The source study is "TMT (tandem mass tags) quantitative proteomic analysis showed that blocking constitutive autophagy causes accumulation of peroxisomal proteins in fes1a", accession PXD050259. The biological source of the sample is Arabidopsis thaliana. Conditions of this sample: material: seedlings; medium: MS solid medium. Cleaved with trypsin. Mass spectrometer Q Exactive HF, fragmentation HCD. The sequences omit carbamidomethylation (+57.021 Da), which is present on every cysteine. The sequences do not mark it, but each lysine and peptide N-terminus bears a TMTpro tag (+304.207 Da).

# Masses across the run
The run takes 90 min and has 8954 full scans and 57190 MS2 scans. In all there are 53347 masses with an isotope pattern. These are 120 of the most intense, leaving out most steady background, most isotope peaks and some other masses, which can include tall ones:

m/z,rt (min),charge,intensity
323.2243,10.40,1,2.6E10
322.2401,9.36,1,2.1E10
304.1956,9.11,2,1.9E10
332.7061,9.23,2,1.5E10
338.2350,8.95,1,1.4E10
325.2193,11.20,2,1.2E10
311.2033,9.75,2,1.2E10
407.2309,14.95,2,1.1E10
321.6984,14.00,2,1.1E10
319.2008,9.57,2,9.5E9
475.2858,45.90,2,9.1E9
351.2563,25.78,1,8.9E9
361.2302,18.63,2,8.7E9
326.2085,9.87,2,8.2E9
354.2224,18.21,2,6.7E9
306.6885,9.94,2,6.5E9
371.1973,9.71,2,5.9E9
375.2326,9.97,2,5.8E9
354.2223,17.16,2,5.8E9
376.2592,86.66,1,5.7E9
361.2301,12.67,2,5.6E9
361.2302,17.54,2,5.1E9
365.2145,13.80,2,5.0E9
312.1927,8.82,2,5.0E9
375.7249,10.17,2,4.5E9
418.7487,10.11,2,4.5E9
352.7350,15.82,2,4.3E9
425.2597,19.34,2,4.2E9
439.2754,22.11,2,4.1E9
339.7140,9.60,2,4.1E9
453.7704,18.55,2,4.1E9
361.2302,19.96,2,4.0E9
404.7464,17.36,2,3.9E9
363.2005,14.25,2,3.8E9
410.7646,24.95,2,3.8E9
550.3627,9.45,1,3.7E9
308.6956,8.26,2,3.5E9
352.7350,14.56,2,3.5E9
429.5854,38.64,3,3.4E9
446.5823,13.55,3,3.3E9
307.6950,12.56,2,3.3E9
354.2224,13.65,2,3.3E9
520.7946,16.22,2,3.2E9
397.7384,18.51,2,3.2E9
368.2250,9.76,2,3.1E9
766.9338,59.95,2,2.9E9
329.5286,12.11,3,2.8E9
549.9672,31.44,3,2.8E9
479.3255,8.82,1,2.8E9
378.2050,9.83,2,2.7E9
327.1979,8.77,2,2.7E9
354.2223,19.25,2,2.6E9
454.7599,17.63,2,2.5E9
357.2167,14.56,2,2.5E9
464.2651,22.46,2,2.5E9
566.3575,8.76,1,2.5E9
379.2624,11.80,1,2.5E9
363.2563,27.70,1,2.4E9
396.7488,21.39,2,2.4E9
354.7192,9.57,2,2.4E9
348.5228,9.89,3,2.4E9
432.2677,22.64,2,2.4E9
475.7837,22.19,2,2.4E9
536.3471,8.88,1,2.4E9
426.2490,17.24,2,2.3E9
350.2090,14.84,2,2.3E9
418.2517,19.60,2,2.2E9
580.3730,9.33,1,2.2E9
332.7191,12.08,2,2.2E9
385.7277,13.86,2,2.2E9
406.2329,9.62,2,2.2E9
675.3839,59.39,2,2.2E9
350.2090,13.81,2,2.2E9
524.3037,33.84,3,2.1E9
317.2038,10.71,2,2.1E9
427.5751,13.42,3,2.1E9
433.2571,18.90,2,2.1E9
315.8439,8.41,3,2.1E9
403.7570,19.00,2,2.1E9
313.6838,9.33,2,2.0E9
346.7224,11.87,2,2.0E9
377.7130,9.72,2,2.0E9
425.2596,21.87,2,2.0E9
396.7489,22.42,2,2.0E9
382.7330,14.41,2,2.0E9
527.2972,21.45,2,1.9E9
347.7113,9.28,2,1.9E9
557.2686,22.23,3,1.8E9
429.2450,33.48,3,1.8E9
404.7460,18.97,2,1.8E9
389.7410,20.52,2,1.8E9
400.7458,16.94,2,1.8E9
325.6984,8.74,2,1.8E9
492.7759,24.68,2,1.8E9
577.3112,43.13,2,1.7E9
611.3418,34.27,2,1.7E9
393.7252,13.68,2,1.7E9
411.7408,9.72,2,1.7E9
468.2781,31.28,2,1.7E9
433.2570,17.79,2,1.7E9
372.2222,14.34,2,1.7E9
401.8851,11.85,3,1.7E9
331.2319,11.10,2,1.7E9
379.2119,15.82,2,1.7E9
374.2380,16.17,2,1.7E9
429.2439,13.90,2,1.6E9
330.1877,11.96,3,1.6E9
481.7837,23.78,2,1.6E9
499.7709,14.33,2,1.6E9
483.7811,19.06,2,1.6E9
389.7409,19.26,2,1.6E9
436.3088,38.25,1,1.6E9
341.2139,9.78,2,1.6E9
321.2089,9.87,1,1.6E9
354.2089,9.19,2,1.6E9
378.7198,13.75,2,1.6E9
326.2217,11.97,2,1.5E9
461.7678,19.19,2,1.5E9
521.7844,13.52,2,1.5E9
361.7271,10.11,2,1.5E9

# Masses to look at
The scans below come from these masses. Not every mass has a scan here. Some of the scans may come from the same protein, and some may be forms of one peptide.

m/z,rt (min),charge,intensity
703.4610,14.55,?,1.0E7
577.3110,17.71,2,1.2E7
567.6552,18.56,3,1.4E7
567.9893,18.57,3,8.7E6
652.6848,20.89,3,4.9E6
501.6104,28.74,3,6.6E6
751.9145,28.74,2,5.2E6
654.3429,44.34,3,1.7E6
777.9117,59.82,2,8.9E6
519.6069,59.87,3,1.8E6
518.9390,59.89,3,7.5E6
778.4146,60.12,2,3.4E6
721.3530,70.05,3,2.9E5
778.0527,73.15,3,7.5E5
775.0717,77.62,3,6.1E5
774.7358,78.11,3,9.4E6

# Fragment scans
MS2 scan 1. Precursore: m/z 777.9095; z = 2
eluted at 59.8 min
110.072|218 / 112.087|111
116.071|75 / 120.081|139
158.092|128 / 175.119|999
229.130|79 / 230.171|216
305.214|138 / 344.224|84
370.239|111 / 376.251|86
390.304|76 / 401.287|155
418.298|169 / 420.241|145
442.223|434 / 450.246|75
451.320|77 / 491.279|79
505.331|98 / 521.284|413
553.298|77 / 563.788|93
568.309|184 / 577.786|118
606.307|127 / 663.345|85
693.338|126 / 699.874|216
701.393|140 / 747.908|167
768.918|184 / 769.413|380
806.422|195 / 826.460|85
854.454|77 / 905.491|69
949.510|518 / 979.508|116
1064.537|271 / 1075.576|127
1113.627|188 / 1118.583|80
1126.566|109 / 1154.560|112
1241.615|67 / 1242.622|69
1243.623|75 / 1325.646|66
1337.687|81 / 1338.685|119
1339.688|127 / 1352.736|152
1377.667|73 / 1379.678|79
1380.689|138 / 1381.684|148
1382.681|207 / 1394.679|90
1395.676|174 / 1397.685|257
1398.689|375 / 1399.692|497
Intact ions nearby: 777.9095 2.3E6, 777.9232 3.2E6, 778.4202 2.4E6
Possible sequences:
- ADDSLVEAGFAR	99%
Source protein: Isoleucine--tRNA ligase, cytoplasmic (At4g10320, F4JLM5)
Fragment assignments:
112.087: immonium R-NH3
120.081: immonium F
158.092: y1-NH3
175.119: y1
229.130: y2-NH3
305.214: cleaved tag
376.251: b1
450.246: y4
491.279: b2
521.284: y5
606.307: b3
693.338: b4
806.422: b5
905.491: b6
949.510: y9
1064.537: y10
1380.689: b11
1381.684: b11 isotope
1382.681: b11 2nd isotope

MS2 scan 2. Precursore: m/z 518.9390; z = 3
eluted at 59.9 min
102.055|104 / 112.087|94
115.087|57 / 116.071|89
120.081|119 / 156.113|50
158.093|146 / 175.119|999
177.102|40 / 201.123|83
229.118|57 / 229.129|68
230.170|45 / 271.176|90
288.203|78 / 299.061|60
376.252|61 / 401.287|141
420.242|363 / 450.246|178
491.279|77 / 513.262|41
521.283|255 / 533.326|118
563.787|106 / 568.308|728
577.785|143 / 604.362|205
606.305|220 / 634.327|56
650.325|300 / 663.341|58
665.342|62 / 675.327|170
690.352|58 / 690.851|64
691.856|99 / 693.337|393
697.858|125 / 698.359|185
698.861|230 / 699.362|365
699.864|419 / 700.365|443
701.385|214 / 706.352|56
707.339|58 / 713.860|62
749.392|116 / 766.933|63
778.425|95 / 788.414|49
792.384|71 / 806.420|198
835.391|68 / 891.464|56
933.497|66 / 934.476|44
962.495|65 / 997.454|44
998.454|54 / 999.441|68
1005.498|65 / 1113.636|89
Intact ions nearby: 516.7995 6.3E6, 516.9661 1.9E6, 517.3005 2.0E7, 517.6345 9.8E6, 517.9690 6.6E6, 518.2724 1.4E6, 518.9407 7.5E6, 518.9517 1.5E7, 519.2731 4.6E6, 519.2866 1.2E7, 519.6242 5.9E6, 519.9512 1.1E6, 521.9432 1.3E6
The same neutral mass as scan 1, in a different charge state and at about the same time. Shared peaks include that scan's b1, b2, b3, b4, b5, y1, y4 and y5.
Possible sequences:
- ADDSLVEAGFAR	99%
Source protein: Isoleucine--tRNA ligase, cytoplasmic (At4g10320, F4JLM5)
Fragment assignments:
102.055: immonium E
112.087: immonium R-NH3
120.081: immonium F
158.093: y1-NH3
175.119: y1
229.129: y2-NH3
376.252: b1
450.246: y4
491.279: b2
513.262: p-NH3 3+
521.283: y5
606.305: b3
650.325: y6
665.342: a4
675.327: b4-H2O
693.337: b4
749.392: y7
778.425: a5
788.414: b5-H2O
806.420: b5

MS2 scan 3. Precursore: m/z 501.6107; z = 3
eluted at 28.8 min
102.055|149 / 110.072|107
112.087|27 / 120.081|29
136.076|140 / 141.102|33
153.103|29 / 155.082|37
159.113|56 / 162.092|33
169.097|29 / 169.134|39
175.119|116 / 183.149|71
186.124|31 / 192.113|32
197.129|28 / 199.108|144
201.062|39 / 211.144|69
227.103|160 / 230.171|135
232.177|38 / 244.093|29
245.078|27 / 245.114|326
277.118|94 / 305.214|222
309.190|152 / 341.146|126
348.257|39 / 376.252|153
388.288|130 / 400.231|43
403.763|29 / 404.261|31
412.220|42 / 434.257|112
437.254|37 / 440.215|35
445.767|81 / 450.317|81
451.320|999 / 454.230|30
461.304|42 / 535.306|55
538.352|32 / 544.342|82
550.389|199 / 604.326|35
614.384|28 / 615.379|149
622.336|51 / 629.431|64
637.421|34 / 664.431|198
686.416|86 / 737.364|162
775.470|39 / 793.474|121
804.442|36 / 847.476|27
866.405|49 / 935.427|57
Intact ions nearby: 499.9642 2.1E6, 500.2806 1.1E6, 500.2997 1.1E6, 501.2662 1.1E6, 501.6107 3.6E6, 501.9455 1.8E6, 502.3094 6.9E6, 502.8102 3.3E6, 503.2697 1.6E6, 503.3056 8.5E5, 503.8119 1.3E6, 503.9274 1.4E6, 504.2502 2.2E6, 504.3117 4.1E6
Possible sequences:
- ETSDESVK	99%
Source protein: Isoleucine--tRNA ligase, cytoplasmic (At4g10320, F4JLM5)
Fragment assignments:
102.055: immonium E
305.214: cleaved tag
434.257: b1
451.320: y1
535.306: b2
550.389: y2
604.326: b3-H2O
622.336: b3
637.421: y3
737.364: b4
866.405: b5
935.427: b6-H2O

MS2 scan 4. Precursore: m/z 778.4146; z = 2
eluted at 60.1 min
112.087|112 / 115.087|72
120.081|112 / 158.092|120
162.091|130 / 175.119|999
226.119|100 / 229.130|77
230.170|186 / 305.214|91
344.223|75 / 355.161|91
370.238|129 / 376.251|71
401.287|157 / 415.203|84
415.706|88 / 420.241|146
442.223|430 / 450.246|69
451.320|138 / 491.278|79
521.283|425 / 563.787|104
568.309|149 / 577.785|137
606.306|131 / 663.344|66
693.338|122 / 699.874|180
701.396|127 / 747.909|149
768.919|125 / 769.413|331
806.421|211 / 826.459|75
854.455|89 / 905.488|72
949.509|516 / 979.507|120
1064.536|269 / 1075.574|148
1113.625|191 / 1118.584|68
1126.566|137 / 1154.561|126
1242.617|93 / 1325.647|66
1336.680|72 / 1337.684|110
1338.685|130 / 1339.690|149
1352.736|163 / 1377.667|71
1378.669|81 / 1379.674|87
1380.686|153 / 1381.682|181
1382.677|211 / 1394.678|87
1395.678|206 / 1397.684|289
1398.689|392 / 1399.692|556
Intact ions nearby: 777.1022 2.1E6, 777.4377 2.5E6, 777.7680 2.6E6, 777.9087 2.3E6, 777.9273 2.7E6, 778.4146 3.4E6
Possible sequences:
- ADDSLVEAGFAR at M+1	99%
Source protein: Isoleucine--tRNA ligase, cytoplasmic (At4g10320, F4JLM5)
Fragment assignments:
112.087: immonium R-NH3
120.081: immonium F
158.092: y1-NH3
175.119: y1
229.130: y2-NH3
305.214: cleaved tag
376.251: b1
450.246: y4
491.278: b2
521.283: y5
606.306: b3
693.338: b4
806.421: b5
905.488: b6
949.509: y9
1064.536: y10
1380.686: b11
1381.682: b11 isotope
1382.677: b11 2nd isotope

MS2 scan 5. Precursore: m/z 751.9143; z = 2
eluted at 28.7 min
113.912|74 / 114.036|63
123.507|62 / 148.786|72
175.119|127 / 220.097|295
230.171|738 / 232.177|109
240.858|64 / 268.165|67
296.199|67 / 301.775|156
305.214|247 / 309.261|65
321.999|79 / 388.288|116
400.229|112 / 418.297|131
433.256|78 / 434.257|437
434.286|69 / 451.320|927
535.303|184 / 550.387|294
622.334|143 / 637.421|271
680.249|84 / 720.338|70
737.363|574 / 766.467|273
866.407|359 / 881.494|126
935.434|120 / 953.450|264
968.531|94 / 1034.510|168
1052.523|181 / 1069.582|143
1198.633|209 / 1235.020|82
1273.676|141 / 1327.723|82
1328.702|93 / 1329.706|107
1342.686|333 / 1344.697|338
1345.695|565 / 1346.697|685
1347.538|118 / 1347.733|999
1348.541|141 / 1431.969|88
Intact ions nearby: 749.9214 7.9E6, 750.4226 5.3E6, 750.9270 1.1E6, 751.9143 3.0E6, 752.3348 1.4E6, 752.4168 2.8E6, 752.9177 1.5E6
The same neutral mass as scan 3, at another charge and at about the same time. Shared peaks include that scan's b1, b2, b3, b4, b5, y1, y2 and y3.
Possible sequences:
- ETSDESVK	99%
Source protein: Isoleucine--tRNA ligase, cytoplasmic (At4g10320, F4JLM5)
Fragment assignments:
305.214: cleaved tag
434.257: b1
434.286: y1-NH3
451.320: y1
535.303: b2
550.387: y2
622.334: b3
637.421: y3
737.363: b4
766.467: y4
866.407: b5
881.494: y5
935.434: b6-H2O
953.450: b6
968.531: y6
1034.510: b7-H2O
1052.523: b7
1069.582: y7

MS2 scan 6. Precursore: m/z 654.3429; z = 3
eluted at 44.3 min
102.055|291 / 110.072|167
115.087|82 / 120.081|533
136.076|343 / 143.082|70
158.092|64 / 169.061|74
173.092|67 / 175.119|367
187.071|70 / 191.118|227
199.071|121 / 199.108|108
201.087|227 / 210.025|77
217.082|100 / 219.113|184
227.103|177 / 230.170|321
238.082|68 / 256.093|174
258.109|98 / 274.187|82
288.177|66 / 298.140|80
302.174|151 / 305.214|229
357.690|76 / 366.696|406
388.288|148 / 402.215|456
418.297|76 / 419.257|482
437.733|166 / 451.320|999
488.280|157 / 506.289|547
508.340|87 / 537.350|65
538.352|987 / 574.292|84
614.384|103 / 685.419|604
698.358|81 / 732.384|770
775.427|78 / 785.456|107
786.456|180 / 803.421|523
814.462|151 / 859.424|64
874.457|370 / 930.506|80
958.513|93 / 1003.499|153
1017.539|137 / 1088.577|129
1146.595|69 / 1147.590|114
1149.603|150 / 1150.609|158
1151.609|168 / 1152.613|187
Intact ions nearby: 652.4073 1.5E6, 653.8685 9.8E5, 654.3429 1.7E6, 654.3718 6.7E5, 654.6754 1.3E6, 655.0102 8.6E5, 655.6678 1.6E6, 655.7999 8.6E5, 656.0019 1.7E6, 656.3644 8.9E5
Possible sequences:
- NSPEAAEGSEFSK	99%
Source protein: Cellulose synthase-like protein B4 (CSLB4, O80891)
Fragment assignments:
102.055: immonium E
115.087: int AA-CO
120.081: immonium F
143.082: int AA
169.061: int EG-H2O
173.092: int EA-CO
187.071: int EG
199.071: int SE-H2O
199.108: int PE-CO
201.087: int EA
217.082: int SE
227.103: int PE
258.109: int AEG
298.140: int PEA
305.214: cleaved tag
419.257: b1
451.320: y1
488.280: b2-H2O
506.289: b2
538.352: y2
685.419: y3
732.384: b4
775.427: a5
803.421: b5
814.462: y4
874.457: b6
958.513: y6
1003.499: b7

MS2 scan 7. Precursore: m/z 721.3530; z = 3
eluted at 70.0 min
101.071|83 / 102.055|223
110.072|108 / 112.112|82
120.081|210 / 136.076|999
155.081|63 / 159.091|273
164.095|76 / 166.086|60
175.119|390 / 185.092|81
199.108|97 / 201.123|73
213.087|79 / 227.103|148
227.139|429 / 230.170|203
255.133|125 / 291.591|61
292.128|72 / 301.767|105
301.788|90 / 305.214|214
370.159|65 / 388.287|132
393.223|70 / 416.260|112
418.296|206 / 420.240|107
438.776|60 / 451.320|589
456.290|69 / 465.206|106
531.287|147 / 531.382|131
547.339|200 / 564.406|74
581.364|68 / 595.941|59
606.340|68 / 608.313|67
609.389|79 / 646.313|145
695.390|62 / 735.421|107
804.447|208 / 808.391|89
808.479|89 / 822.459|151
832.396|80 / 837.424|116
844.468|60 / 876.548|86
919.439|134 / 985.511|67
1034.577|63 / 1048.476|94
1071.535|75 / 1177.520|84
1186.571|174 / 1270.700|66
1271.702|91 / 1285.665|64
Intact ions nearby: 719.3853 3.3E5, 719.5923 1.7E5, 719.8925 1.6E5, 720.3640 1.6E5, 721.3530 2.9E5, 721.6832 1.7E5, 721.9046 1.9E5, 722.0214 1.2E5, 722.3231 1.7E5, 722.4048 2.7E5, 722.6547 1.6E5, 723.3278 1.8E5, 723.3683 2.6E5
Possible sequences:
- LETSSYEESWDDIQR	90%
Source protein: Protein SCAR2 (SCAR2, Q5XPJ9)
Fragment assignments:
101.071: immonium Q
102.055: immonium E
136.076: immonium Y
159.091: immonium W
175.119: y1
305.214: cleaved tag
416.260: y3
418.296: b1
531.287: y4
547.339: b2
646.313: y5
735.421: b4
804.447: b5-H2O
822.459: b5
832.396: y6
919.439: y7
985.511: b6
1048.476: y8
1177.520: y9

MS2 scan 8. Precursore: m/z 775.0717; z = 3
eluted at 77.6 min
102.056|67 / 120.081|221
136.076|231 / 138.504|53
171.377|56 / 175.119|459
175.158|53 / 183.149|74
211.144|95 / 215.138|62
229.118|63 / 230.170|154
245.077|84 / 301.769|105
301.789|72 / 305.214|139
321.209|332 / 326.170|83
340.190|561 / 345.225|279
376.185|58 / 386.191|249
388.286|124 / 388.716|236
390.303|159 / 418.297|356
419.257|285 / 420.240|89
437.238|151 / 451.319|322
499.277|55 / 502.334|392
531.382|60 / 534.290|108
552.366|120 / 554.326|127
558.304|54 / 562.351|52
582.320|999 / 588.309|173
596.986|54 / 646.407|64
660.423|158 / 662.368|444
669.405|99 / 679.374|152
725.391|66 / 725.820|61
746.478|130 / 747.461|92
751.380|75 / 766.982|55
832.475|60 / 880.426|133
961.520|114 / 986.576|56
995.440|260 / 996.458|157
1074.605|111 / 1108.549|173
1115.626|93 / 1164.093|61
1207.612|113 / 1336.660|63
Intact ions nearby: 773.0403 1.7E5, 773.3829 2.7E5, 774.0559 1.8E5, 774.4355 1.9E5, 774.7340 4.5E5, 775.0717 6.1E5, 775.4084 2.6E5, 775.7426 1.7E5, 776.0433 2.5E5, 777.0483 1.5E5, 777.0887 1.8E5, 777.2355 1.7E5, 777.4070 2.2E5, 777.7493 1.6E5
Possible sequences:
- NYPPPLEVIDEYGADAVR at M+1	99%
Source protein: Isoleucine--tRNA ligase, cytoplasmic (At4g10320, F4JLM5)
Fragment assignments:
102.056: immonium E
136.076: immonium Y
175.119: y1
305.214: cleaved tag
340.190: int PLE
345.225: y3
376.185: y7 2+
419.257: b1
437.238: int PPLE
534.290: int PPPLE
554.326: a2
582.320: b2
588.309: y6
679.374: b3
751.380: y7
880.426: y8
986.576: b6
995.440: y9
1108.549: y10
1115.626: b7
1207.612: y11
1336.660: y12

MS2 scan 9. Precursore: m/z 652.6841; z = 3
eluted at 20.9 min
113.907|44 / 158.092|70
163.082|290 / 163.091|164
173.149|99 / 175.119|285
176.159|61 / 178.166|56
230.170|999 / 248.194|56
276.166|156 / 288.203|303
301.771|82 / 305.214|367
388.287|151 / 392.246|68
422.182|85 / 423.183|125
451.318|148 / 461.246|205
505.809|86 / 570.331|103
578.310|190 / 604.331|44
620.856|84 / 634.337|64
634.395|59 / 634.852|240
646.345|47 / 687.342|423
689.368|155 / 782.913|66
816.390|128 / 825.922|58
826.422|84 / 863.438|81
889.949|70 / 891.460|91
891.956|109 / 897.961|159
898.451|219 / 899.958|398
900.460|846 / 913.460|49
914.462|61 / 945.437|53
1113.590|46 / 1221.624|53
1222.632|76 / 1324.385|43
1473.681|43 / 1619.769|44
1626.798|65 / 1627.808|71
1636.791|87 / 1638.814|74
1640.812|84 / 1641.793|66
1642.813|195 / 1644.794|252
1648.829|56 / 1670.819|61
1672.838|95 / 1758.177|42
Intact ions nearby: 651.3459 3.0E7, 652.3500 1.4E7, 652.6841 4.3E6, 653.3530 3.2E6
Possible sequences:
- SADKEEPESQAR at M+1	99%
Source protein: Probable disease resistance protein At5g45510 (At5g45510, Q8VZC7)
Fragment assignments:
158.092: y1-NH3
175.119: y1
305.214: cleaved tag
392.246: b1
461.246: y4
505.809: b4 2+
570.331: b5 2+
578.310: b3
634.852: b6 2+
646.345: p-H2O 3+
687.342: y6
689.368: y9 2+
816.390: y7

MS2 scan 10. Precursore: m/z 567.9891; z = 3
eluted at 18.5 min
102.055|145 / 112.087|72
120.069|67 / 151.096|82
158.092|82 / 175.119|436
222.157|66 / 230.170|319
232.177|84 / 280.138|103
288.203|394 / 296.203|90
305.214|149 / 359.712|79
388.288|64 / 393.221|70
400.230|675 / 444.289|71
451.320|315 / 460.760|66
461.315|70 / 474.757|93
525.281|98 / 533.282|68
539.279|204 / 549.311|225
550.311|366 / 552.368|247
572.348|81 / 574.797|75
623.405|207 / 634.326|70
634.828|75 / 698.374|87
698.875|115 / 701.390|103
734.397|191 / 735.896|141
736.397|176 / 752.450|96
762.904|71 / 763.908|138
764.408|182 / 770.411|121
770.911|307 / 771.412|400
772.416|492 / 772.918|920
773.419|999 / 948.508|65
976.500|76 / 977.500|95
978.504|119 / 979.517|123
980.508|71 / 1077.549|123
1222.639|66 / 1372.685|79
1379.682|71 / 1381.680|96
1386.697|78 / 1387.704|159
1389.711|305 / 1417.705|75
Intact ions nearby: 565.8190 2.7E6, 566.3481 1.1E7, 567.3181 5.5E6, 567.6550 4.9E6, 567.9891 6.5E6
Possible sequences:
- RQETEEATK at M+2	99%
Source protein: Probable disease resistance protein At5g45510 (At5g45510, Q8VZC7)
Fragment assignments:
102.055: immonium E
112.087: immonium R-NH3
305.214: cleaved tag
359.712: b3 2+
451.320: y1
461.315: b1
474.757: b5 2+
539.279: b6 2+
552.368: y2
572.348: b2-NH3
574.797: b7 2+
623.405: y3
701.390: b3-NH3
752.450: y4
948.508: b5
1077.549: b6

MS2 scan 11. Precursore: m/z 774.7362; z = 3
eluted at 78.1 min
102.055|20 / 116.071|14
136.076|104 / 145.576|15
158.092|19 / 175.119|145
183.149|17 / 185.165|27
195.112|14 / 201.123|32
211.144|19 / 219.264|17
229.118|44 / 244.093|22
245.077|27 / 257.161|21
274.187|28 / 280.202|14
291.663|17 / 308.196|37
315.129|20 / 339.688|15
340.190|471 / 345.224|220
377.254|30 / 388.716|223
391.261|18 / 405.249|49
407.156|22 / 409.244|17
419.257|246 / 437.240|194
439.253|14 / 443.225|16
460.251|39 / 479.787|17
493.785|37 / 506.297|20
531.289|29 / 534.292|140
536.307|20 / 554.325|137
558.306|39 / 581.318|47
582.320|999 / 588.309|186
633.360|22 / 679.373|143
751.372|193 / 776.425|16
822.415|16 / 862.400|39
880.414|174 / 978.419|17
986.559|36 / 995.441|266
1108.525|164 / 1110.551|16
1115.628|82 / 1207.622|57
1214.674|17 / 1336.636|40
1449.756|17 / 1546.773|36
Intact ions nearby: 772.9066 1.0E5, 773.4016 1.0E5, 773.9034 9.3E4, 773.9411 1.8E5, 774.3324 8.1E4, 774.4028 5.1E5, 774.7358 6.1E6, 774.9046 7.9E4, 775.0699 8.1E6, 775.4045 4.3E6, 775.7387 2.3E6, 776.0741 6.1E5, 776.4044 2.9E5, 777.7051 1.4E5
Possible sequences:
- NYPPPLEVIDEYGADAVR	99%
Source protein: Isoleucine--tRNA ligase, cytoplasmic (At4g10320, F4JLM5)
Fragment assignments:
102.055: immonium E
136.076: immonium Y
158.092: y1-NH3
175.119: y1
183.149: int PL-CO
195.112: int PP
201.123: int EV-CO
211.144: int PL
229.118: int EV
244.093: int GAD
245.077: int DE
257.161: y2-NH3
274.187: y2
308.196: int PPL
315.129: int GADA
345.224: y3
391.261: a1
405.249: int PPPL
407.156: int YGAD
419.257: b1
437.240: int PPLE
439.253: int PLEV
443.225: y4-NH3
460.251: y4
531.289: y5
534.292: int PPPLE
536.307: int PPLEV
554.325: a2
582.320: b2
588.309: y6
633.360: int PPPLEV
679.373: b3
751.372: y7
776.425: b4
822.415: y15 2+
862.400: y8-H2O
880.414: y8
978.419: y9-NH3
986.559: b6
995.441: y9
1108.525: y10
1214.674: b8
1336.636: y12
1546.773: y14

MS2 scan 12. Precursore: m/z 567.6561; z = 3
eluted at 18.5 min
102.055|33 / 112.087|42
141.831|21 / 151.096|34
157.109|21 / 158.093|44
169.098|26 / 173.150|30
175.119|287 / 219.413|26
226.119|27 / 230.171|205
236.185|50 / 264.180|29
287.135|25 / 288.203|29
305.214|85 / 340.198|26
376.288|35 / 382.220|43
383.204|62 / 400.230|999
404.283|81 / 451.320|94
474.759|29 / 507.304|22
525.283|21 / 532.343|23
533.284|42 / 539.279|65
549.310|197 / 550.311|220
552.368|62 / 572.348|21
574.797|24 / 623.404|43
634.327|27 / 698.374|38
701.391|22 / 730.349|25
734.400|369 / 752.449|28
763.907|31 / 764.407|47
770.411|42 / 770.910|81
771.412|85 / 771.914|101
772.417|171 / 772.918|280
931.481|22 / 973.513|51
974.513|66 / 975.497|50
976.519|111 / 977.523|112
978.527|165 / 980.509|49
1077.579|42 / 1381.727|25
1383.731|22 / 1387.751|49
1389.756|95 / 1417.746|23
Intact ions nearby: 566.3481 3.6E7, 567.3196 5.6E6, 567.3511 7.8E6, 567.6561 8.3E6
Possible sequences:
- RQETEEATK at M+1	75%
- anything else	25%
Source protein: Probable disease resistance protein At5g45510 (At5g45510, Q8VZC7), if the peptide is right
Fragment assignments:
102.055: immonium E
112.087: immonium R-NH3
305.214: cleaved tag
451.320: y1
474.759: b5 2+
539.279: b6 2+
552.368: y2
572.348: b2-NH3
574.797: b7 2+
623.404: y3
701.391: b3-NH3
752.449: y4
931.481: b5-NH3

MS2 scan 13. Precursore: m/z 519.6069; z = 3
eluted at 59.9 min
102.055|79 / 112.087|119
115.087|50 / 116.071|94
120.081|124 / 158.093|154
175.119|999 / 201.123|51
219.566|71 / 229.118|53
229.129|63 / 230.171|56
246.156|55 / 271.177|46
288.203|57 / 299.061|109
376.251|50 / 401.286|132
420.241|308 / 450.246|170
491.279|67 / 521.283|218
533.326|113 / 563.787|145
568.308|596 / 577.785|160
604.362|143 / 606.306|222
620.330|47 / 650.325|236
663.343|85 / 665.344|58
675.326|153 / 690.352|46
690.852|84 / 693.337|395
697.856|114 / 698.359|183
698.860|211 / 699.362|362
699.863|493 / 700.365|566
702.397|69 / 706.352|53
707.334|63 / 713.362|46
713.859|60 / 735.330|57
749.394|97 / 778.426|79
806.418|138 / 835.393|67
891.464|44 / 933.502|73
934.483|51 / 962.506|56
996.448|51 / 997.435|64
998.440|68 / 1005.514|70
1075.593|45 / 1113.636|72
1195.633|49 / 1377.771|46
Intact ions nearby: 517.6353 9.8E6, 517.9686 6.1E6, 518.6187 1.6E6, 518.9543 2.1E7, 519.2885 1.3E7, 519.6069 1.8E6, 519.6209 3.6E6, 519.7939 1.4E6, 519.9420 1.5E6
Possible sequences:
- ADDSLVEAGFAR at M+2	99%
Source protein: Isoleucine--tRNA ligase, cytoplasmic (At4g10320, F4JLM5)
Fragment assignments:
102.055: immonium E
112.087: immonium R-NH3
120.081: immonium F
158.093: y1-NH3
175.119: y1
229.129: y2-NH3
246.156: y2
376.251: b1
450.246: y4
491.279: b2
521.283: y5
606.306: b3
650.325: y6
665.344: a4
675.326: b4-H2O
693.337: b4
749.394: y7
778.426: a5
806.418: b5

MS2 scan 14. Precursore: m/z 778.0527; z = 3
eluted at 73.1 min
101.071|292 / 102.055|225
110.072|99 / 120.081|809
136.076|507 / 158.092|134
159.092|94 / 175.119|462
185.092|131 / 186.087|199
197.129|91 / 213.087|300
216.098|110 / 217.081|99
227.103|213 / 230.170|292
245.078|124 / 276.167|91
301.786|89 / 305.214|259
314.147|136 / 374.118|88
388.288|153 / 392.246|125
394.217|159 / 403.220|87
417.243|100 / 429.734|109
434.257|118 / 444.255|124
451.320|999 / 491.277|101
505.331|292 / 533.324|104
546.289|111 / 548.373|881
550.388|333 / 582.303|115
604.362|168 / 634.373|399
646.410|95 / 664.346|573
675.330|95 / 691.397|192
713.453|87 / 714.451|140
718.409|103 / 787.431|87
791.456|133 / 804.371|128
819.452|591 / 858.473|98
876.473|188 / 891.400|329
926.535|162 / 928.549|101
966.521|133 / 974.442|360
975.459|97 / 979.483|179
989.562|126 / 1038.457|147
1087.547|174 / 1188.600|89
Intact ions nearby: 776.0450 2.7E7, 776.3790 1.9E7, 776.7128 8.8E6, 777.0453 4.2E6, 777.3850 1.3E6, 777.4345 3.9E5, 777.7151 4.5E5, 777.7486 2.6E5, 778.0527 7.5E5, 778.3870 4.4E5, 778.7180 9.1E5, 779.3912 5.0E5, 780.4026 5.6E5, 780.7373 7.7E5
Possible sequences:
- SLEGQFNTLM(ox)SEEELER	90%
Source protein: ADP,ATP carrier protein 2, chloroplastic (AATP2, P92935)
Fragment assignments:
101.071: immonium Q
102.055: immonium E
120.081: immonium F
158.092: y1-NH3
175.119: y1
305.214: cleaved tag
392.246: b1
417.243: y3
505.331: b2
546.289: y4
634.373: b3
675.330: y5
691.397: b4
791.456: a5
804.371: y6
819.452: b5
891.400: y7
966.521: b6
974.442: y8-CH4SO
Probable second peptide in the scan: DALNSAIDEEM(ox)SADPK, charge 3, m/z 777.40; its peaks: y1 451.320, b2 491.277, y2 548.373, b3 604.362, b4 718.409, b6 876.473, b7 989.562

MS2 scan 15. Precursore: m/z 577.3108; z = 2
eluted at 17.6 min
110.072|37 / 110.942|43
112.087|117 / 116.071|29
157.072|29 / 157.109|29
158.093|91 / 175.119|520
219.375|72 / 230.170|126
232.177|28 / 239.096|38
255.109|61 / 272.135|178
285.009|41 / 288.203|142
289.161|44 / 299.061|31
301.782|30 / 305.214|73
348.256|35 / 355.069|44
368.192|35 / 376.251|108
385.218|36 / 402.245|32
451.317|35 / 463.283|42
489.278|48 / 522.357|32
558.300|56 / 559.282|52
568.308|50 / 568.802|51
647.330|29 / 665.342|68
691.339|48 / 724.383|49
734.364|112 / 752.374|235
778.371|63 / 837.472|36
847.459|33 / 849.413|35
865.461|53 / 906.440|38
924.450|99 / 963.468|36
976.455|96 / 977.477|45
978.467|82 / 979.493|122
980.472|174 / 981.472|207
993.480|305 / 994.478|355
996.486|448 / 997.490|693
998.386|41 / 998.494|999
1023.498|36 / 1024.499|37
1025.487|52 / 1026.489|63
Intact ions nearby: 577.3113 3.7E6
Possible sequences:
- ASDSSLNR	99%
Source protein: RAF-like serine/threonine-protein kinase 24 (RAF24, O64768)
Fragment assignments:
112.087: immonium R-NH3
157.109: y1-H2O
158.093: y1-NH3
175.119: y1
272.135: y2-NH3
289.161: y2
305.214: cleaved tag
348.256: a1
376.251: b1
385.218: y3-NH3
402.245: y3
463.283: b2
489.278: y4
558.300: y5-H2O
559.282: y5-NH3
568.308: p-H2O 2+
568.802: p-NH3 2+
647.330: b4-H2O
665.342: b4
691.339: y6
724.383: a5
734.364: b5-H2O
752.374: b5
778.371: y7
865.461: b6
979.493: b7

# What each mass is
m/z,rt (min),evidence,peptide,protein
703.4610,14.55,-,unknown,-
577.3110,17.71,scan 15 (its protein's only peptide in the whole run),ASDSSLNR,RAF24 (rests on one peptide)
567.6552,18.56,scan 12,RQETEEATK at M+1 (uncertain),"At5g45510, if the peptide is right"
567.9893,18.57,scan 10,RQETEEATK at M+2,At5g45510
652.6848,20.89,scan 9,SADKEEPESQAR at M+1,At5g45510
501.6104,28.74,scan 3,ETSDESVK,At4g10320
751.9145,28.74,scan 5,ETSDESVK,At4g10320
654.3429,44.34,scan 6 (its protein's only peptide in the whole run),NSPEAAEGSEFSK,CSLB4 (rests on one peptide)
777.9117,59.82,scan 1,ADDSLVEAGFAR,At4g10320
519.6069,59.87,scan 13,ADDSLVEAGFAR at M+2,At4g10320
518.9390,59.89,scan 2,ADDSLVEAGFAR,At4g10320
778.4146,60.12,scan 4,ADDSLVEAGFAR at M+1,At4g10320
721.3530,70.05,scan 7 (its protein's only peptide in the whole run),LETSSYEESWDDIQR,SCAR2 (rests on one peptide)
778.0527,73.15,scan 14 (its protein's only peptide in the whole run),SLEGQFNTLM(ox)SEEELER,AATP2 (rests on one peptide)
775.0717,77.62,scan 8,NYPPPLEVIDEYGADAVR at M+1,At4g10320
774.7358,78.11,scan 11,NYPPPLEVIDEYGADAVR,At4g10320

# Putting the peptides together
- Scans 1, 2, 3, 4, 5, 8, 11 and 13: 3 peptides of Isoleucine--tRNA ligase, cytoplasmic (At4g10320, F4JLM5). These scans cover residues 639-656, 1003-1014 and 1090-1097 of its 1190 residues.
- Scans 9 and 10: 2 peptides of Probable disease resistance protein At5g45510 (At5g45510, Q8VZC7). These scans cover residues 264-272 and 301-312 of its 1222 residues. Scan 12 may belong here too.